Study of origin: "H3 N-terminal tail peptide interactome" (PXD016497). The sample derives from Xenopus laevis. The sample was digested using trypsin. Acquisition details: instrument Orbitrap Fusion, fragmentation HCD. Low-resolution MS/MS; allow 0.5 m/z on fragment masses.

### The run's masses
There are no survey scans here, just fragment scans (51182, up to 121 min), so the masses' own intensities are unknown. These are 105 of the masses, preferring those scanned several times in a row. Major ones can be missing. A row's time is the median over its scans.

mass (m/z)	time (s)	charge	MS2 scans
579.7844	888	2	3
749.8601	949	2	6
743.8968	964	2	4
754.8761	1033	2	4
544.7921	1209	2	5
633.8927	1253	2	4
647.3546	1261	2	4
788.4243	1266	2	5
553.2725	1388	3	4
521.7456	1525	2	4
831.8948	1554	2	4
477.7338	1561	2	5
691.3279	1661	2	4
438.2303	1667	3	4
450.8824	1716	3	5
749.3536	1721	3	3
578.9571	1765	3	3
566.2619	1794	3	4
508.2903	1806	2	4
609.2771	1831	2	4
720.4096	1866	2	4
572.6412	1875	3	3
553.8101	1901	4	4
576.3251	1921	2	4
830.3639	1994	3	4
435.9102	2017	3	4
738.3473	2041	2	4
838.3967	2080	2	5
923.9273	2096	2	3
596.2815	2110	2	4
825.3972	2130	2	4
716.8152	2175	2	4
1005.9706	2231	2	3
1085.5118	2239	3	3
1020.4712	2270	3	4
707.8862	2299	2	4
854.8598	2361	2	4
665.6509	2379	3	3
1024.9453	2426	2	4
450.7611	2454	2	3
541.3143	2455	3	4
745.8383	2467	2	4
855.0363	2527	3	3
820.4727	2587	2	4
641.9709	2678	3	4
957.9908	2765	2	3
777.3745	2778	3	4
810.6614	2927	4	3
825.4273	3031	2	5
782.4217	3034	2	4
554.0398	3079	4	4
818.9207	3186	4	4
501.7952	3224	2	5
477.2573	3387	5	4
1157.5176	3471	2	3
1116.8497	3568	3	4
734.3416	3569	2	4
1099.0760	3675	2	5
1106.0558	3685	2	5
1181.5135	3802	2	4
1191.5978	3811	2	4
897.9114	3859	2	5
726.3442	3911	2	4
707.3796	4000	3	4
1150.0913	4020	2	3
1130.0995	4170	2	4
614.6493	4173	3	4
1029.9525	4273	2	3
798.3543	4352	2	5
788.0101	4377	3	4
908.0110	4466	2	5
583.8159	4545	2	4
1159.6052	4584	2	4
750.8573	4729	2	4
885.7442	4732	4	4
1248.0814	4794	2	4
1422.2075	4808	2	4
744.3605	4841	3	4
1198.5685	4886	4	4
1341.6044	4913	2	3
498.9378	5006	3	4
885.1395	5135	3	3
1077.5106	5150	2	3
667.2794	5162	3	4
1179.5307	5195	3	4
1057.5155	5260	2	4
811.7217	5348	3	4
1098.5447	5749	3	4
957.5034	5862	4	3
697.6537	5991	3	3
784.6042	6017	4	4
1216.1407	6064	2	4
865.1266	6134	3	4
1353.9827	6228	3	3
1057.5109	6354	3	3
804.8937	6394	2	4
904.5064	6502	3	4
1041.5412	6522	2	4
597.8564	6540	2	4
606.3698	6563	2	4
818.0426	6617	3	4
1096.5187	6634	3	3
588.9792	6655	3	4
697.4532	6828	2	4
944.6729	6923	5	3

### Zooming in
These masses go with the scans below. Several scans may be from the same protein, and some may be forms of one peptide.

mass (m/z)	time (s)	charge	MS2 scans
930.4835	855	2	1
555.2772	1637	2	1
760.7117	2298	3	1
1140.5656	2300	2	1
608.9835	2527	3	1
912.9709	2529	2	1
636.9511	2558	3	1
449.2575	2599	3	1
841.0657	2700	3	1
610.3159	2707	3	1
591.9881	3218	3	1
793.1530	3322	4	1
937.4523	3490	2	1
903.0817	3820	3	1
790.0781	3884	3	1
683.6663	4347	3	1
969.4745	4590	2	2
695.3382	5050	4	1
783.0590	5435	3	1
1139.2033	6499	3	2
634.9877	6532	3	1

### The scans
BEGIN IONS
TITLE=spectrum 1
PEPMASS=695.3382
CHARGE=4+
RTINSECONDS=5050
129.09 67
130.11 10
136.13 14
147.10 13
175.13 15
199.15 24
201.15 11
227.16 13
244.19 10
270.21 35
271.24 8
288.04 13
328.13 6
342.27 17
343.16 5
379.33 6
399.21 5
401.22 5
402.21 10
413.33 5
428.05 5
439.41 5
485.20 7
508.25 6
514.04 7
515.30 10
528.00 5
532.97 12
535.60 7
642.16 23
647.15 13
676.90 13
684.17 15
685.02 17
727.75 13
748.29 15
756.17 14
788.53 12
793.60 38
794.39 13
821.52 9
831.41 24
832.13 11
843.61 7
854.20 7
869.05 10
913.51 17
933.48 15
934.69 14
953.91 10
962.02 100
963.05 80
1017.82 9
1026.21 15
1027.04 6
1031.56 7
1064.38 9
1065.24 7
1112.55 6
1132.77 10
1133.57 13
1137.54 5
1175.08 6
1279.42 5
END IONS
Fragment assignments: y6+ at 748.29; y8+ at 933.48; y9+ at 1064.38; y9++ at 532.97; y15++ at 913.51; y16++ at 962.02; y17++ at 1026.21; y20+++ at 793.60; y21+++ at 831.41; b3+ at 288.04; b4+ at 401.22; b20++ at 1137.54; b3-H2O+ at 270.21; a2+ at 147.10; y1+ or b2+ at 175.13; y22+++ or b23+++ at 869.05; y9+ iso1 at 1065.24
Proposed peptide: SSILLDVKPWDDETDMGKLEECVR, 99%

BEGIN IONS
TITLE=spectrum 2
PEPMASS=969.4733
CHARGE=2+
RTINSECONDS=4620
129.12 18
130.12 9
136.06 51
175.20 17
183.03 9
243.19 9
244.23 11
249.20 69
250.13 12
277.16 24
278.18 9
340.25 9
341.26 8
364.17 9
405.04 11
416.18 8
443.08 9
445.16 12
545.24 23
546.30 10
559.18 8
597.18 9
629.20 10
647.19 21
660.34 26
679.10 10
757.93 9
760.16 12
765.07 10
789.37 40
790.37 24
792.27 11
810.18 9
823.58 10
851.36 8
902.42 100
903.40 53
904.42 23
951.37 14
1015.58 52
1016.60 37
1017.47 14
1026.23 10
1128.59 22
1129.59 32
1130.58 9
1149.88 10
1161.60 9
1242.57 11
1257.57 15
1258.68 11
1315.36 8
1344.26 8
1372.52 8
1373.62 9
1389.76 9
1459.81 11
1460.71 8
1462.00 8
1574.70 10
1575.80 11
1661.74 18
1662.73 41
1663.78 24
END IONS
Fragment assignments: y1+ at 175.20; y3+ at 416.18; y4+ at 545.24; y5+ at 660.34; y6+ at 789.37; y7+ at 902.42; y8+ at 1015.58; y9+ at 1128.59; y10+ at 1257.57; y11+ at 1372.52; y12+ at 1459.81; y13+ at 1574.70; y14+ at 1661.74; b2+ at 277.16; b3+ at 364.17; b7+ at 810.18; b7-H2O+ at 792.27; a2+ at 249.20; y4+ iso1 at 546.30; y6+ iso1 at 790.37; y7+ iso1 at 903.40; y8+ iso1 at 1016.60; y10+ iso1 at 1258.68; y12+ iso1 at 1460.71; y13+ iso1 at 1575.80
Proposed peptide: YISDSDELILEDELQR, 99%

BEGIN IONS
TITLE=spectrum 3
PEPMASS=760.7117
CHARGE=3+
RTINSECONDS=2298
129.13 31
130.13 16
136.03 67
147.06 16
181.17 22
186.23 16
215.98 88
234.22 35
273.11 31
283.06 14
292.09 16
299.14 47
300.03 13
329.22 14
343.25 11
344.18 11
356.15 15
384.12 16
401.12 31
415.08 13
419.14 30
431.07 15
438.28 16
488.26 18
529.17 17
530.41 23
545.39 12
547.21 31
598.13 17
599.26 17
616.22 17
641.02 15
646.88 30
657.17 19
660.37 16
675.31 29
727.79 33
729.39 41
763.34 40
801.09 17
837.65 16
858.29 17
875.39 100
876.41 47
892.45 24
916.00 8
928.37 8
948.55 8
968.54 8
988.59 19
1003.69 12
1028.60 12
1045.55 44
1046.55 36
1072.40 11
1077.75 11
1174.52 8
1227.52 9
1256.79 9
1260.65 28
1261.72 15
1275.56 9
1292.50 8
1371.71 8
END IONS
Fragment assignments: y1+ at 147.06; y2+ at 234.22; y4+ at 419.14; y5+ at 547.21; y6+ at 675.31; y8+ at 875.39; y8++ at 438.28; y9+ at 988.59; y10+ at 1045.55; y12+ at 1260.65; b2+ at 215.98; b3+ at 273.11; b4+ at 401.12; b5+ at 488.26; b6+ at 616.22; b7+ at 729.39; b8+ at 892.45; b12+ at 1292.50; b12++ at 646.88; y1-H2O+ at 129.13; y5-H2O+ at 529.17; y13-NH3+ at 1371.71; b4-NH3+ at 384.12; b6-H2O+ at 598.13; b10-H2O++ at 545.39; Imm-Y at 136.03; y8+ iso1 at 876.41; y10+ iso1 at 1046.55; y12+ iso1 at 1261.72
Proposed peptide: SQGQSQLYQSQGLLSQQGQSK, 99%

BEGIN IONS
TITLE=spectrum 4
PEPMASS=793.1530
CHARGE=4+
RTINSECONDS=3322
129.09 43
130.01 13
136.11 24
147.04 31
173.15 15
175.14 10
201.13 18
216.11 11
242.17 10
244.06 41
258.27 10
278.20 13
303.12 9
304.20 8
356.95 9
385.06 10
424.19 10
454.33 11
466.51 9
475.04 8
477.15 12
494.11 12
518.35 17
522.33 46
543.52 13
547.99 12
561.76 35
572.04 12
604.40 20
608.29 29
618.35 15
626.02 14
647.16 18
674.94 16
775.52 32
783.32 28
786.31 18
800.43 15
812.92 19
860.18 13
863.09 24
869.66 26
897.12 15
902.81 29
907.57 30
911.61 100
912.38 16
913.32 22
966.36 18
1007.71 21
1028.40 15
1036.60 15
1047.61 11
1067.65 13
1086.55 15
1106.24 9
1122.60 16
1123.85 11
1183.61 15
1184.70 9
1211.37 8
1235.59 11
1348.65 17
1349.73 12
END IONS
Fragment assignments: y1+ at 147.04; y2+ at 278.20; y4+ at 522.33; y8+ at 907.57; y8++ at 454.33; y9+ at 1036.60; y10+ at 1183.61; y14+++ at 543.52; y15++ at 863.09; y16++ at 911.61; y16+++ at 608.29; y22+++ at 812.92; y28+++ at 1028.40; b2+ at 175.14; b3+ at 303.12; b11+ at 1122.60; b11++ at 561.76; b12+ at 1235.59; b12++ at 618.35; b13+ at 1348.65; b13++ at 674.94; b20++ at 1067.65; y1-H2O+ at 129.09; y10+ iso1 at 1184.70; b13+ iso1 at 1349.73
Proposed peptide: SSQLFNGHGGHILPPTQSQFEIGSKPFMK, 99%

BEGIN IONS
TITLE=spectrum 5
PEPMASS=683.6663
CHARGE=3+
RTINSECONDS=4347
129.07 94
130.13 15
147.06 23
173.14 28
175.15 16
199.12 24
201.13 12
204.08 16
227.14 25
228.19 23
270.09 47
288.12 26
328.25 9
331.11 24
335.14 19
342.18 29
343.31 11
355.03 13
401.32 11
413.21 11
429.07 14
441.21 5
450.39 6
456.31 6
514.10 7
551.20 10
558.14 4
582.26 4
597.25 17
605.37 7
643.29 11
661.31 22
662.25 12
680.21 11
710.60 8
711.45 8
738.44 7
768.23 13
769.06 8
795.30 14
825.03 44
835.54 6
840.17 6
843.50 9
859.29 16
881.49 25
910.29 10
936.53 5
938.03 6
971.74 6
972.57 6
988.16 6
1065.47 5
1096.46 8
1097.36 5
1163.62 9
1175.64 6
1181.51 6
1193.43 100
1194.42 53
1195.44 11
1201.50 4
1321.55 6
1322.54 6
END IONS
Compared with scan 1, the neutral mass is about 729.35 Da lighter. The peaks in common include scan 1's b3+ and b4+. Moved by the same mass, divided by the ion's charge: scan 1's y8+ to 204.08 (y2+ here), y9+ to 335.14 (y3+ here), y16++ to 597.25 (y10++ here), y17++ to 661.31 (y11++ here).
Fragment assignments: y1+ at 147.06; y2+ at 204.08; y3+ at 335.14; y5+ at 551.20; y6+ at 680.21; y7+ at 795.30; y8+ at 910.29; y9+ at 1096.46; y10+ at 1193.43; y10++ at 597.25; y11+ at 1321.55; y11++ at 661.31; y11+++ at 441.21; y12++ at 710.60; y13++ at 768.23; y14++ at 825.03; y15++ at 881.49; y16++ at 938.03; b2+ at 175.15; b3+ at 288.12; b4+ at 401.32; b4++ at 201.13; b8++ at 429.07; y1-H2O+ at 129.07; y17-H2O++ at 972.57; b3-H2O+ at 270.09; b9-NH3+ at 936.53; y9+ iso1 at 1097.36; y10+ iso1 at 1194.42; y11+ iso1 at 1322.54
Proposed peptide: SSILLDVKPWDDETDMGK, 99%

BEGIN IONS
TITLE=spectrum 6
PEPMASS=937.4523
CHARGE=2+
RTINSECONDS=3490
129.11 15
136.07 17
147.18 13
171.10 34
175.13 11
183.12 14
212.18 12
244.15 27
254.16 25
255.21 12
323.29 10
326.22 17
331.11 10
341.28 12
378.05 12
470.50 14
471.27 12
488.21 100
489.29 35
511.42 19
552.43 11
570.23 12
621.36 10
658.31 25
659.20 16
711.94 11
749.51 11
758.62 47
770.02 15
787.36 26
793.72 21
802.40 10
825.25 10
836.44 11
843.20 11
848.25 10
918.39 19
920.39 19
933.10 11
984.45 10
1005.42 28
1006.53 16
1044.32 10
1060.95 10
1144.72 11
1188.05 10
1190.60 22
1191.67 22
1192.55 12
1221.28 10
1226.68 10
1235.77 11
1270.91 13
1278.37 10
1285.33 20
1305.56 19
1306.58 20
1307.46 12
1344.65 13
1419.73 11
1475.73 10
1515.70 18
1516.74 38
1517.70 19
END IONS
Fragment assignments: y1+ at 175.13; y4+ at 488.21; y6+ at 658.31; y7+ at 787.36; y8+ at 918.39; y9+ at 1005.42; y11+ at 1190.60; y12+ at 1305.56; y14+ at 1515.70; y14++ at 758.62; b2+ at 171.10; b3-H2O+ at 254.16; a3+ at 244.15; a4+ at 331.11; y4+ iso1 at 489.29; y9+ iso1 at 1006.53; y12+ iso1 at 1306.58
Proposed peptide: GITSPIDGQSMEGIPSER, 99%

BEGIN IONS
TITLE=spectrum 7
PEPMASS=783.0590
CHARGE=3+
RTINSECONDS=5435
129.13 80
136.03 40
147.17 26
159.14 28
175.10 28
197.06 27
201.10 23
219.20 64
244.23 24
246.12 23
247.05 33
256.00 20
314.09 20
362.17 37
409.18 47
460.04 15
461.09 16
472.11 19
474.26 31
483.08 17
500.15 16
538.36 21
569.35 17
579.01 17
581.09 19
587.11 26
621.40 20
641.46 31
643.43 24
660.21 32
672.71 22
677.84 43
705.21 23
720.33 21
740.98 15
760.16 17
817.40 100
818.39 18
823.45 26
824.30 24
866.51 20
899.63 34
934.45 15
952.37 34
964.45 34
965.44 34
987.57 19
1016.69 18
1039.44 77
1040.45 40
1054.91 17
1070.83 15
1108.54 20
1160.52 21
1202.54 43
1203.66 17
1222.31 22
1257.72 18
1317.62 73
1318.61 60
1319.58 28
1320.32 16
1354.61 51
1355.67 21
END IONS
Fragment assignments: y1+ at 147.17; y6+ at 621.40; y7+ at 720.33; y8+ at 817.40; y8++ at 409.18; y9+ at 964.45; y11+ at 1160.52; y11++ at 581.09; y12+ at 1257.72; y13+ at 1354.61; y13++ at 677.84; y1-H2O+ at 129.13; y2-NH3+ at 201.10; b3-H2O+ at 314.09; b4-H2O+ at 500.15; b5-H2O+ at 587.11; Imm-W at 159.14; y8+ iso1 at 818.39; y13+ iso1 at 1355.67
Proposed peptide: EDSWSLFKPPPVFPVDNSSAK, 90%

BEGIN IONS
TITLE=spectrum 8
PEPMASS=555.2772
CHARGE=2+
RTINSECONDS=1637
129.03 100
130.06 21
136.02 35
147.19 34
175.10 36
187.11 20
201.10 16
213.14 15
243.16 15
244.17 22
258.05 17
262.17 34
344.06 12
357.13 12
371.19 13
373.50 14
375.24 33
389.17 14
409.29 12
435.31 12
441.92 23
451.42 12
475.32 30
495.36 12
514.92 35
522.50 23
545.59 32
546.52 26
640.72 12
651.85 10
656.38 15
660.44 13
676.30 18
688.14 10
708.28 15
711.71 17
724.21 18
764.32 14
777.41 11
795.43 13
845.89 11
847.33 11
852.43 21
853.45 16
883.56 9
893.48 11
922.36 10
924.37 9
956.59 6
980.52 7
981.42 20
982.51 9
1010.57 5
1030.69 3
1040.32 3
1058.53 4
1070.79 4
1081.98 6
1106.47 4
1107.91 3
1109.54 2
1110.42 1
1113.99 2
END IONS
Fragment assignments: y1+ at 147.19; y2+ at 262.17; y3+ at 375.24; y6+ at 708.28; y7+ at 795.43; y8+ at 852.43; y9+ at 981.42; b2+ at 129.03; b3+ at 258.05; y2-H2O+ at 244.17; y7-H2O+ at 777.41; y9+ iso1 at 982.51
Proposed peptide: GAEGSSFVIDK, 98%

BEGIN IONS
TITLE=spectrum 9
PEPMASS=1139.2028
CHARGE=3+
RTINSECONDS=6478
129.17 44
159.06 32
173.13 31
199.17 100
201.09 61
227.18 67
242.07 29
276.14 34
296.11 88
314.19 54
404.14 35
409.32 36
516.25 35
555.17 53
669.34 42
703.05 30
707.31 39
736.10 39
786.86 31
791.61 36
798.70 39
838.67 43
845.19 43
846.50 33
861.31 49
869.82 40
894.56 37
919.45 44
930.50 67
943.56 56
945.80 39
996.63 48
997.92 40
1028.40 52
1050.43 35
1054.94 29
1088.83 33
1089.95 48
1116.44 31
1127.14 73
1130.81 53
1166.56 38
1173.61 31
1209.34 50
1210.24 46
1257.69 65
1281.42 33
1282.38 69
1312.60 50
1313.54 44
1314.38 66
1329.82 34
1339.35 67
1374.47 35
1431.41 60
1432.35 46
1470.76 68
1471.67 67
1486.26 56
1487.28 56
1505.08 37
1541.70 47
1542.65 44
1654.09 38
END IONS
Fragment assignments: y2+ at 276.14; y3+ at 404.14; y8+ at 919.45; y9+ at 1050.43; y11+ at 1312.60; y13+ at 1470.76; y14+ at 1541.70; y15++ at 845.19; y20++ at 1116.44; y21++ at 1209.34; y23++ at 1281.42; y25++ at 1374.47; y26++ at 1431.41; b2+ at 227.18; b3+ at 314.19; b6+ at 669.34; b4-H2O+ at 409.32; a2+ at 199.17; Imm-W at 159.06; y11+ iso1 at 1313.54; y13+ iso1 at 1471.67; y14+ iso1 at 1542.65
Proposed peptide: LISLQNADGSWNLDAEFASAFDMSEEGLKEK, 99%

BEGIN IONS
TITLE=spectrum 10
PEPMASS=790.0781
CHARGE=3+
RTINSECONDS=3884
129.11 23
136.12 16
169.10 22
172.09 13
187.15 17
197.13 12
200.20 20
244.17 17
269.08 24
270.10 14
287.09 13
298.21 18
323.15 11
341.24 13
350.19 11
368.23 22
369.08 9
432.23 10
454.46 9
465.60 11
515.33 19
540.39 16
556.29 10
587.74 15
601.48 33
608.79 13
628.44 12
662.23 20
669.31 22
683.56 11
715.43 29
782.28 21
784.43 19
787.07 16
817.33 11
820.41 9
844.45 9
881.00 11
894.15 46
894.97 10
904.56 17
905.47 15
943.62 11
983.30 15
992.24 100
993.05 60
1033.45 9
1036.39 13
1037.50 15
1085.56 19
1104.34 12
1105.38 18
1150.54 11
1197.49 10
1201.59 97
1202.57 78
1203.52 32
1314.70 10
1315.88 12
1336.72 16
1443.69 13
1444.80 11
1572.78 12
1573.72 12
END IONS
Fragment assignments: y3+ at 432.23; y5+ at 662.23; y8+ at 1033.45; y9+ at 1104.34; y10+ at 1201.59; y10++ at 601.48; y11+ at 1314.70; y12+ at 1443.69; y13+ at 1572.78; y13++ at 787.07; y15++ at 894.15; y16++ at 943.62; y17++ at 992.24; y19++ at 1085.56; b2+ at 200.20; b3+ at 287.09; b7+ at 683.56; y1-H2O+ at 129.11; b3-H2O+ at 269.08; b4-H2O+ at 368.23; a2+ at 172.09; y7+ or b17++ at 904.56; p-H2O+++ at 784.43; y10+ iso1 at 1202.57; y12+ iso1 at 1444.80; y13+ iso1 at 1573.72
Proposed peptide: QASVPVTIEELPAEEITEREK, 99%

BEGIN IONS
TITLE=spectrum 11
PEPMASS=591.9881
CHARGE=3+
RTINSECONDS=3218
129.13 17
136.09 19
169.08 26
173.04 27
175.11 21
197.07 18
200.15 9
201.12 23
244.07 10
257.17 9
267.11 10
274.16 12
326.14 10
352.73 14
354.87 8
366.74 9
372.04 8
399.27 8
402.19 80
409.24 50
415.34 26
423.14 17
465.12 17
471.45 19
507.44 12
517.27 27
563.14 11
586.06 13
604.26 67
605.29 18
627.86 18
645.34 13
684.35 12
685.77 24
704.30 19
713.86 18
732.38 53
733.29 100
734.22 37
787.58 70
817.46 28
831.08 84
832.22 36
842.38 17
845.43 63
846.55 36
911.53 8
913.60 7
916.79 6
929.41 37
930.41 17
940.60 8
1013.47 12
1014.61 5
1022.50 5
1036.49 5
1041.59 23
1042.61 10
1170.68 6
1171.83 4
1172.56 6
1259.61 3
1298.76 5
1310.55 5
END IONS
Fragment assignments: y1+ at 175.11; y2+ at 274.16; y4+ at 402.19; y5+ at 517.27; y6+ at 604.26; y7+ at 733.29; y9+ at 929.41; y9++ at 465.12; y13++ at 713.86; y14++ at 787.58; y15++ at 831.08; b2+ at 201.12; b6+ at 732.38; b6++ at 366.74; b7+ at 845.43; b7++ at 423.14; b9+ at 1041.59; b10+ at 1170.68; y2-NH3+ at 257.17; y9-H2O+ at 911.53; y12-NH3+ at 1310.55; a7+ at 817.46; a2+ or y3++ at 173.04; y6+ iso1 at 605.29; y7+ iso1 at 734.22; b7+ iso1 at 846.55; y9+ iso1 at 930.41; b10+ iso1 at 1171.83
Proposed peptide: LSFVRELPVESDGAVR, 99%

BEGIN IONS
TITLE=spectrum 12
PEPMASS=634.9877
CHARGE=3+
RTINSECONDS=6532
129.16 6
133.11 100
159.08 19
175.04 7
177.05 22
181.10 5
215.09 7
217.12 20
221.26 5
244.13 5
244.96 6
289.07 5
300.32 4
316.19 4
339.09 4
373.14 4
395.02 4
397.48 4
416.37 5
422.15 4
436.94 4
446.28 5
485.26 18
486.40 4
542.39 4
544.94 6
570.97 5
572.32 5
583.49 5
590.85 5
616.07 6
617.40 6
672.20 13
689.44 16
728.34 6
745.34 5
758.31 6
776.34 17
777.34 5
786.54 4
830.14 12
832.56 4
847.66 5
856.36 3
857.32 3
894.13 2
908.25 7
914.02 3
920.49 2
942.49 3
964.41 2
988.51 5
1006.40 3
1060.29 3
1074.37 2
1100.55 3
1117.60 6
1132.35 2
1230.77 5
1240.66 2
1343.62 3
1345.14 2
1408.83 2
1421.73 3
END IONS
Fragment assignments: y3+ at 446.28; y6+ at 745.34; y8+ at 988.51; y9+ at 1117.60; y10+ at 1230.77; y10++ at 616.07; y13++ at 830.14; b2+ at 244.96; y1-H2O+ at 129.16; y9-NH3+ at 1100.55; a2+ at 217.12; b11++ or y11++ at 672.20; Imm-W at 159.08
Proposed peptide: DEWELLEDKALDWIK, 99%

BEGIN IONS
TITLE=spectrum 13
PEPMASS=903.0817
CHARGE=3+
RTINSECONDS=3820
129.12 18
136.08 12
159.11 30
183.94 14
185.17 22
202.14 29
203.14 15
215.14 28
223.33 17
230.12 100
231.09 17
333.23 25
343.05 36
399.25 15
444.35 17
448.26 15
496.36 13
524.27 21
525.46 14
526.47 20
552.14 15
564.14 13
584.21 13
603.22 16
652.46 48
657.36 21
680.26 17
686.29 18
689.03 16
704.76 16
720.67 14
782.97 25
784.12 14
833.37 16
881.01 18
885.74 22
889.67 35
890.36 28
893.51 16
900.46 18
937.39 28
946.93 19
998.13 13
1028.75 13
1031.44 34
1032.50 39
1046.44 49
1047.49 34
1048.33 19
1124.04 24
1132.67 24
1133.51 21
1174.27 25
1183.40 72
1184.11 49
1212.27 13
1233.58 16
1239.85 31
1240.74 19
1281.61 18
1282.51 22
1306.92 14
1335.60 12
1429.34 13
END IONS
Fragment assignments: y2+ at 333.23; y9+ at 1031.44; y11+ at 1281.61; y15++ at 889.67; y16++ at 946.93; y20++ at 1132.67; y21++ at 1183.40; y22++ at 1239.85; b2+ at 230.12; b3+ at 343.05; b4+ at 444.35; y1-H2O+ at 129.12; b13-H2O++ at 704.76; a2+ at 202.14; a7+ at 686.29; Imm-Y at 136.08; Imm-W at 159.11
Proposed peptide: NDITGNVTDPDHFSYPAETTQAWK, 90%

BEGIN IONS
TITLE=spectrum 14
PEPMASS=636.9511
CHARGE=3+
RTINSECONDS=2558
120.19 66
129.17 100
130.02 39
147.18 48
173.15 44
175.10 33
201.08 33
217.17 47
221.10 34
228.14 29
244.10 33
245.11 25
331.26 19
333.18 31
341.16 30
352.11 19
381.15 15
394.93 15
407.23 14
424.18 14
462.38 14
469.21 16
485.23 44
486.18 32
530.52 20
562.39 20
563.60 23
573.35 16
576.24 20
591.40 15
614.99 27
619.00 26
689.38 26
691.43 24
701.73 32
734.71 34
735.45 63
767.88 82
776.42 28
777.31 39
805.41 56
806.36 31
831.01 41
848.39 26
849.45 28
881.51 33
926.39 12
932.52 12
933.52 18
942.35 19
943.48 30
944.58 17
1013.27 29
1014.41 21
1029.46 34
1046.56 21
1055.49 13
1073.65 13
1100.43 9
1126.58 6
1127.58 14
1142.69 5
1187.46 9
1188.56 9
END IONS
Fragment assignments: y1+ at 147.18; y2+ at 333.18; y3+ at 462.38; y5+ at 735.45; y6+ at 848.39; y8+ at 1100.43; y9+ at 1187.46; y13++ at 831.01; y14++ at 881.51; y1-H2O+ at 129.17; b5-H2O+ at 576.24; a2+ at 221.10; Imm-F at 120.19
Proposed peptide: FTDDDKSDHLSWEWK, 99%

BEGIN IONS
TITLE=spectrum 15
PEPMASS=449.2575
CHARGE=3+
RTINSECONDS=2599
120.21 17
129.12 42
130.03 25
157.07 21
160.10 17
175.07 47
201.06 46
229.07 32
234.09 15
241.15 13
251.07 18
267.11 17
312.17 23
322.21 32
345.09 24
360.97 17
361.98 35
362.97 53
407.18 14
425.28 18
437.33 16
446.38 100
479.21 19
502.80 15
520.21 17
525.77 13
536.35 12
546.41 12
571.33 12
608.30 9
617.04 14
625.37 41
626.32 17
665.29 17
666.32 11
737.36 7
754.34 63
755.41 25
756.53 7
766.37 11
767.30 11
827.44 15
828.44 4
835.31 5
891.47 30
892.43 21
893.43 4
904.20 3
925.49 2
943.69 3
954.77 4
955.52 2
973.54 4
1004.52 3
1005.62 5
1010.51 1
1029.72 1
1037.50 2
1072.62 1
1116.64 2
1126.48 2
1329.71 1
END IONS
Fragment assignments: y1+ at 175.07; y2+ at 312.17; y3+ at 425.28; y5+ at 625.37; y6+ at 754.34; y7+ at 891.47; y7++ at 446.38; y8+ at 1004.52; y8++ at 502.80; y10++ at 617.04; b2+ at 229.07; y3-H2O+ at 407.18; y6-NH3+ at 737.36; a2+ at 201.06; y1-H2O+ or y2++ at 157.07; b4-H2O+ or y7-H2O++ at 437.33; y5+ iso1 at 626.32; y6+ iso1 at 755.41; y7+ iso1 at 892.43
Proposed peptide: LDLIHESILHR, 99%

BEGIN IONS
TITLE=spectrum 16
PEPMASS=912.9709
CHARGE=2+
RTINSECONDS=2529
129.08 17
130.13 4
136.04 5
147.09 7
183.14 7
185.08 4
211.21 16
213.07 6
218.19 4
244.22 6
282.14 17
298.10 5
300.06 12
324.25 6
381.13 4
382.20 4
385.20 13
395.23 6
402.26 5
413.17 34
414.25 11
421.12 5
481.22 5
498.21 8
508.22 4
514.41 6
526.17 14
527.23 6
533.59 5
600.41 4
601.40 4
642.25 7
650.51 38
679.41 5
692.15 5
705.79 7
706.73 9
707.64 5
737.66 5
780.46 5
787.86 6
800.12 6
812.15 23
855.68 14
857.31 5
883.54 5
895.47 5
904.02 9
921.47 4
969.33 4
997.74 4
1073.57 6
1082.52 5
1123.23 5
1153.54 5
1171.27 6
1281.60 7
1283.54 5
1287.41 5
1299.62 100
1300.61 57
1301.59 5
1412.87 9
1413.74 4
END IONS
Fragment assignments: y1+ at 147.09; y2+ at 218.19; y4+ at 402.26; y9+ at 1073.57; y11+ at 1299.62; y11++ at 650.51; y12+ at 1412.87; y12++ at 706.73; y14++ at 812.15; y15++ at 855.68; b3+ at 300.06; b4+ at 413.17; b5+ at 526.17; y1-H2O+ at 129.08; y11-H2O+ at 1281.60; b2-H2O+ at 185.08; b3-H2O+ at 282.14; b4-H2O+ at 395.23; b5-H2O+ at 508.22; a5+ at 498.21; a4+ or y4-NH3+ at 385.20; p-H2O++ at 904.02; b4+ iso1 at 414.25; b5+ iso1 at 527.23; y11+ iso1 at 1300.61; y12+ iso1 at 1413.74
Proposed peptide: DSPLLPEEEEQRAIAK, 99%

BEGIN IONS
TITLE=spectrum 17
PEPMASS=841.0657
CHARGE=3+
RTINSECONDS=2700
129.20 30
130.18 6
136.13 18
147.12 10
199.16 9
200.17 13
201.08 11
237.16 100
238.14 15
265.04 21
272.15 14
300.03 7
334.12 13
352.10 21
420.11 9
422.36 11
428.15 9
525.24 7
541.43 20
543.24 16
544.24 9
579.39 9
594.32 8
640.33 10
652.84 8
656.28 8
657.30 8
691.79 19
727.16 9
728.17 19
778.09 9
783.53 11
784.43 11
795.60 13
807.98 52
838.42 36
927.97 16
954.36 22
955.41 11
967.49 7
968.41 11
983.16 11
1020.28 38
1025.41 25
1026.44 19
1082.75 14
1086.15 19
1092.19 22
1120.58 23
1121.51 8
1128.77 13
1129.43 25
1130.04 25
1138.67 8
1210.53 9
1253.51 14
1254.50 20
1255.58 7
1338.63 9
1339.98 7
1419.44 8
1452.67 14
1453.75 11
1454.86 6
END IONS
Fragment assignments: y2+ at 272.15; y6+ at 640.33; y8+ at 838.42; y9+ at 967.49; y12+ at 1338.63; y13+ at 1452.67; y13++ at 727.16; y14++ at 795.60; y19++ at 1020.28; y21++ at 1129.43; b2+ at 265.04; b3+ at 352.10; b12++ at 656.28; b14++ at 778.09; b3-H2O+ at 334.12; a2+ at 237.16; y5+ or y10++ at 541.43; y11+ or y22++ at 1210.53; Imm-Y at 136.13; y13+ iso1 at 1453.75
Proposed peptide: TYSMGGAYTHNQENEPTVGVIPR, 99%

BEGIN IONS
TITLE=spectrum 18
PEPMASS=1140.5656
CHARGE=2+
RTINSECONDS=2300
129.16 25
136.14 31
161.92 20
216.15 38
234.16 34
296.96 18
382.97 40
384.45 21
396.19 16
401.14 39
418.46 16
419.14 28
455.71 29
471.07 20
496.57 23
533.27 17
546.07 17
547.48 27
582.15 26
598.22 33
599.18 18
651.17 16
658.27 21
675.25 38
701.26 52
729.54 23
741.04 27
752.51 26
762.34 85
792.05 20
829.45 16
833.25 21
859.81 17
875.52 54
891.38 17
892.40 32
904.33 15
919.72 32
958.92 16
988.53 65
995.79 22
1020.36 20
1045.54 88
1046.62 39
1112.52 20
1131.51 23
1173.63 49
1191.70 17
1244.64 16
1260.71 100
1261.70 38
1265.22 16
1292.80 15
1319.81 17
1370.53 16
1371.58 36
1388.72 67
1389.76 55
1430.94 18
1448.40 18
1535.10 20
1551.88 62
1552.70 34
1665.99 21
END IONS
The same neutral mass as scan 3, at another charge and at about the same time. Recurring here: scan 3's y2+, y4+, y5+, y6+, y8+, y9+, y10+ and y12+.
Fragment assignments: y2+ at 234.16; y4+ at 419.14; y5+ at 547.48; y6+ at 675.25; y7+ at 762.34; y8+ at 875.52; y9+ at 988.53; y10+ at 1045.54; y11+ at 1173.63; y12+ at 1260.71; y13+ at 1388.72; y14+ at 1551.88; y15++ at 833.25; b2+ at 216.15; b4+ at 401.14; b7+ at 729.54; b8+ at 892.40; b9+ at 1020.36; y1-H2O+ at 129.16; y6-NH3+ at 658.27; b5-NH3+ at 471.07; b6-H2O+ at 598.22; p-H2O++ at 1131.51; Imm-Y at 136.14; y10+ iso1 at 1046.62; y12+ iso1 at 1261.70; y13+ iso1 at 1389.76; y14+ iso1 at 1552.70
Proposed peptide: SQGQSQLYQSQGLLSQQGQSK, 99%

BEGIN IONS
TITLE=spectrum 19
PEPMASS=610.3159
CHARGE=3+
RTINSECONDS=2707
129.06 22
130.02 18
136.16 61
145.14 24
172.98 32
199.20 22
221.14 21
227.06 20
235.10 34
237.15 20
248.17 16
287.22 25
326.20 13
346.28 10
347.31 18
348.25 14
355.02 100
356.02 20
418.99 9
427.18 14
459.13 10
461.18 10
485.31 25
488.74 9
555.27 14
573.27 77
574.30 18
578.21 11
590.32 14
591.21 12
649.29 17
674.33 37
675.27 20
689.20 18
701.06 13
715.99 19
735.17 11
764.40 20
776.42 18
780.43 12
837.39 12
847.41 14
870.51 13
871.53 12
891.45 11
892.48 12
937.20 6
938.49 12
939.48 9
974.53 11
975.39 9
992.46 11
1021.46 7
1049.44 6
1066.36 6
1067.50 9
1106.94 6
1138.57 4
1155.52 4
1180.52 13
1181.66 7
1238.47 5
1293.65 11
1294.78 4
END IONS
Fragment assignments: y2+ at 248.17; y3+ at 347.31; y5+ at 573.27; y5++ at 287.22; y6+ at 674.33; y7+ at 837.39; y8+ at 938.49; y9+ at 1067.50; y10+ at 1180.52; y11+ at 1293.65; y12++ at 715.99; y13++ at 764.40; b2+ at 172.98; b6+ at 649.29; b8+ at 891.45; b9+ at 992.46; b10+ at 1155.52; b10++ at 578.21; y1-H2O+ at 129.06; y5-H2O+ at 555.27; y9-H2O+ at 1049.44; y15-H2O++ at 870.51; b11-H2O+ at 1238.47; a2+ at 145.14; Imm-Y at 136.16; y5+ iso1 at 574.30; y6+ iso1 at 675.27; y8+ iso1 at 939.48; y10+ iso1 at 1181.66; y11+ iso1 at 1294.78
Proposed peptide: ATEPHLLETYTPEVTK, 99%

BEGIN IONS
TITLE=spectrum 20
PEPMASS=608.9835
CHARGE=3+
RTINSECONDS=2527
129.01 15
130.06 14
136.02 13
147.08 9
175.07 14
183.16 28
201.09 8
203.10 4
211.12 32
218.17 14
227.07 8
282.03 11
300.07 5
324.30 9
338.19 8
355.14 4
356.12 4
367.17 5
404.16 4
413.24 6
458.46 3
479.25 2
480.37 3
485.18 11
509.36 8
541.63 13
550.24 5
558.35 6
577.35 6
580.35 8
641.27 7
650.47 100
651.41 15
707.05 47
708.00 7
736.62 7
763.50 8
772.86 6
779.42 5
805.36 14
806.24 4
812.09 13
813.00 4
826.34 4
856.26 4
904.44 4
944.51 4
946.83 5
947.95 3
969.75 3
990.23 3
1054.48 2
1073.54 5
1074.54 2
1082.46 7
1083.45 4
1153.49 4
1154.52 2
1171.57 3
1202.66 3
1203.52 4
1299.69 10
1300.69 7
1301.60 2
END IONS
Same neutral mass as scan 16, in a different charge state and at about the same time. Shared peaks include that scan's b4+, y1+, y2+, y9+, y11+, y11++, y12++ and y14++.
Fragment assignments: y1+ at 147.08; y2+ at 218.17; y5+ at 558.35; y8+ at 944.51; y9+ at 1073.54; y10+ at 1202.66; y11+ at 1299.69; y11++ at 650.47; y12++ at 707.05; y13++ at 763.50; y14++ at 812.09; b2+ at 203.10; b3+ at 300.07; b4+ at 413.24; y1-H2O+ at 129.01; y2-NH3+ at 201.09; b3-H2O+ at 282.03; a2+ at 175.07; y13+++ or b5-NH3+ at 509.36; y9+ iso1 at 1074.54; y11+ iso1 at 1300.69
Proposed peptide: DSPLLPEEEEQRAIAK, 99%

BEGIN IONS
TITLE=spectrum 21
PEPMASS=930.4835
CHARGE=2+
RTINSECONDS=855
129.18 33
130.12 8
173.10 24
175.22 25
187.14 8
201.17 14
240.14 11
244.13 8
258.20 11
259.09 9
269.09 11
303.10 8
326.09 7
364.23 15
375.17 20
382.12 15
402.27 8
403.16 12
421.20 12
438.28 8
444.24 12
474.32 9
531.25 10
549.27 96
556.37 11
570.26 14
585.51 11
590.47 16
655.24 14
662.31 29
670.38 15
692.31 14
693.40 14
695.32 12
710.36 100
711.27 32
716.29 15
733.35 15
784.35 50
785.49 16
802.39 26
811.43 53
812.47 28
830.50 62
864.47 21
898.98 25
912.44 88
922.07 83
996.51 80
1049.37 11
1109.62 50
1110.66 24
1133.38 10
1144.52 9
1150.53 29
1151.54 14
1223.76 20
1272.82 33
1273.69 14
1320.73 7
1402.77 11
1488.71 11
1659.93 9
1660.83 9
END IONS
Fragment assignments: y1+ at 175.22; y2+ at 303.10; y3+ at 402.27; y5+ at 556.37; y7+ at 710.36; y8+ at 811.43; y10+ at 996.51; y11+ at 1109.62; y12+ at 1272.82; y14+ at 1488.71; y15++ at 802.39; y16+ at 1659.93; y16++ at 830.50; b2+ at 201.17; b3+ at 258.20; b8+ at 864.47; b10+ at 1049.37; b11+ at 1150.53; b3-H2O+ at 240.14; b6-H2O+ at 570.26; b7-H2O+ at 733.35; a2+ at 173.10; y7+ iso1 at 711.27; y8+ iso1 at 812.47; y11+ iso1 at 1110.66; b11+ iso1 at 1151.54; y12+ iso1 at 1273.69; y16+ iso1 at 1660.83
Proposed peptide: TVGNSEYLGKTPGPGVQR, 99%

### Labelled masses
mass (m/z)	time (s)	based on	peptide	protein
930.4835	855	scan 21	TVGNSEYLGKTPGPGVQR	NAT1
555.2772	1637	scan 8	GAEGSSFVIDK	nufip2.L
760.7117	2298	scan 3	SQGQSQLYQSQGLLSQQGQSK	NAT1
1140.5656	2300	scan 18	SQGQSQLYQSQGLLSQQGQSK	NAT1
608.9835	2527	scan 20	DSPLLPEEEEQRAIAK	NAT1
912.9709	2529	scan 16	DSPLLPEEEEQRAIAK	NAT1
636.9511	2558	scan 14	FTDDDKSDHLSWEWK	arhgdig.S
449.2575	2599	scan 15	LDLIHESILHR	NAT1
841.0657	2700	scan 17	TYSMGGAYTHNQENEPTVGVIPR	kif4
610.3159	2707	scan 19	ATEPHLLETYTPEVTK	xpo7-b (or a close relative)
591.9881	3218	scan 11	LSFVRELPVESDGAVR	vwa5a.2.L
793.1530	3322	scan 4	SSQLFNGHGGHILPPTQSQFEIGSKPFMK	NAT1
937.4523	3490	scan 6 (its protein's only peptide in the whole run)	GITSPIDGQSMEGIPSER	zfyve16.S (rests on one peptide)
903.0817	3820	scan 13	NDITGNVTDPDHFSYPAETTQAWK	nqo1.L
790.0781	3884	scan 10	QASVPVTIEELPAEEITEREK	kif4
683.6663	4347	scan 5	SSILLDVKPWDDETDMGK	eef1b
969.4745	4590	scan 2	YISDSDELILEDELQR	pold2
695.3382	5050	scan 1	SSILLDVKPWDDETDMGKLEECVR	a variant or close relative of eef1b
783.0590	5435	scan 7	EDSWSLFKPPPVFPVDNSSAK	nufip2.L
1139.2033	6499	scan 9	LISLQNADGSWNLDAEFASAFDMSEEGLKEK	vwa5a.2.L
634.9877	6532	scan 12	DEWELLEDKALDWIK	vwa5a.2.L

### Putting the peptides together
- Scans 1 and 5: 2 peptides of Elongation factor 1-beta (eef1b, P30151) or of its close relatives.
- Scans 3, 4, 15, 16, 18, 20 and 21: 5 peptides of Eukaryotic translation initiation factor 4 gamma 2 (NAT1, Q5KTT8). These scans cover residues 31-48, 194-209, 225-235 and 408-457 of its 903 residues.
- Scans 7 and 8: 2 peptides of LOC100037153 protein (nufip2.L, A2RV86). These scans cover residues 216-226 and 310-330 of its 661 residues.
- Scans 9, 11 and 12: 3 peptides of MGC83495 protein (vwa5a.2.L, Q6IND5). These scans cover residues 128-143, 759-789 and 818-832 of its 861 residues.
- Scans 10 and 17: 2 peptides of Chromosome-associated kinesin KIF4 (kif4, Q91784). These scans cover residues 94-116 and 944-964 of its 1226 residues.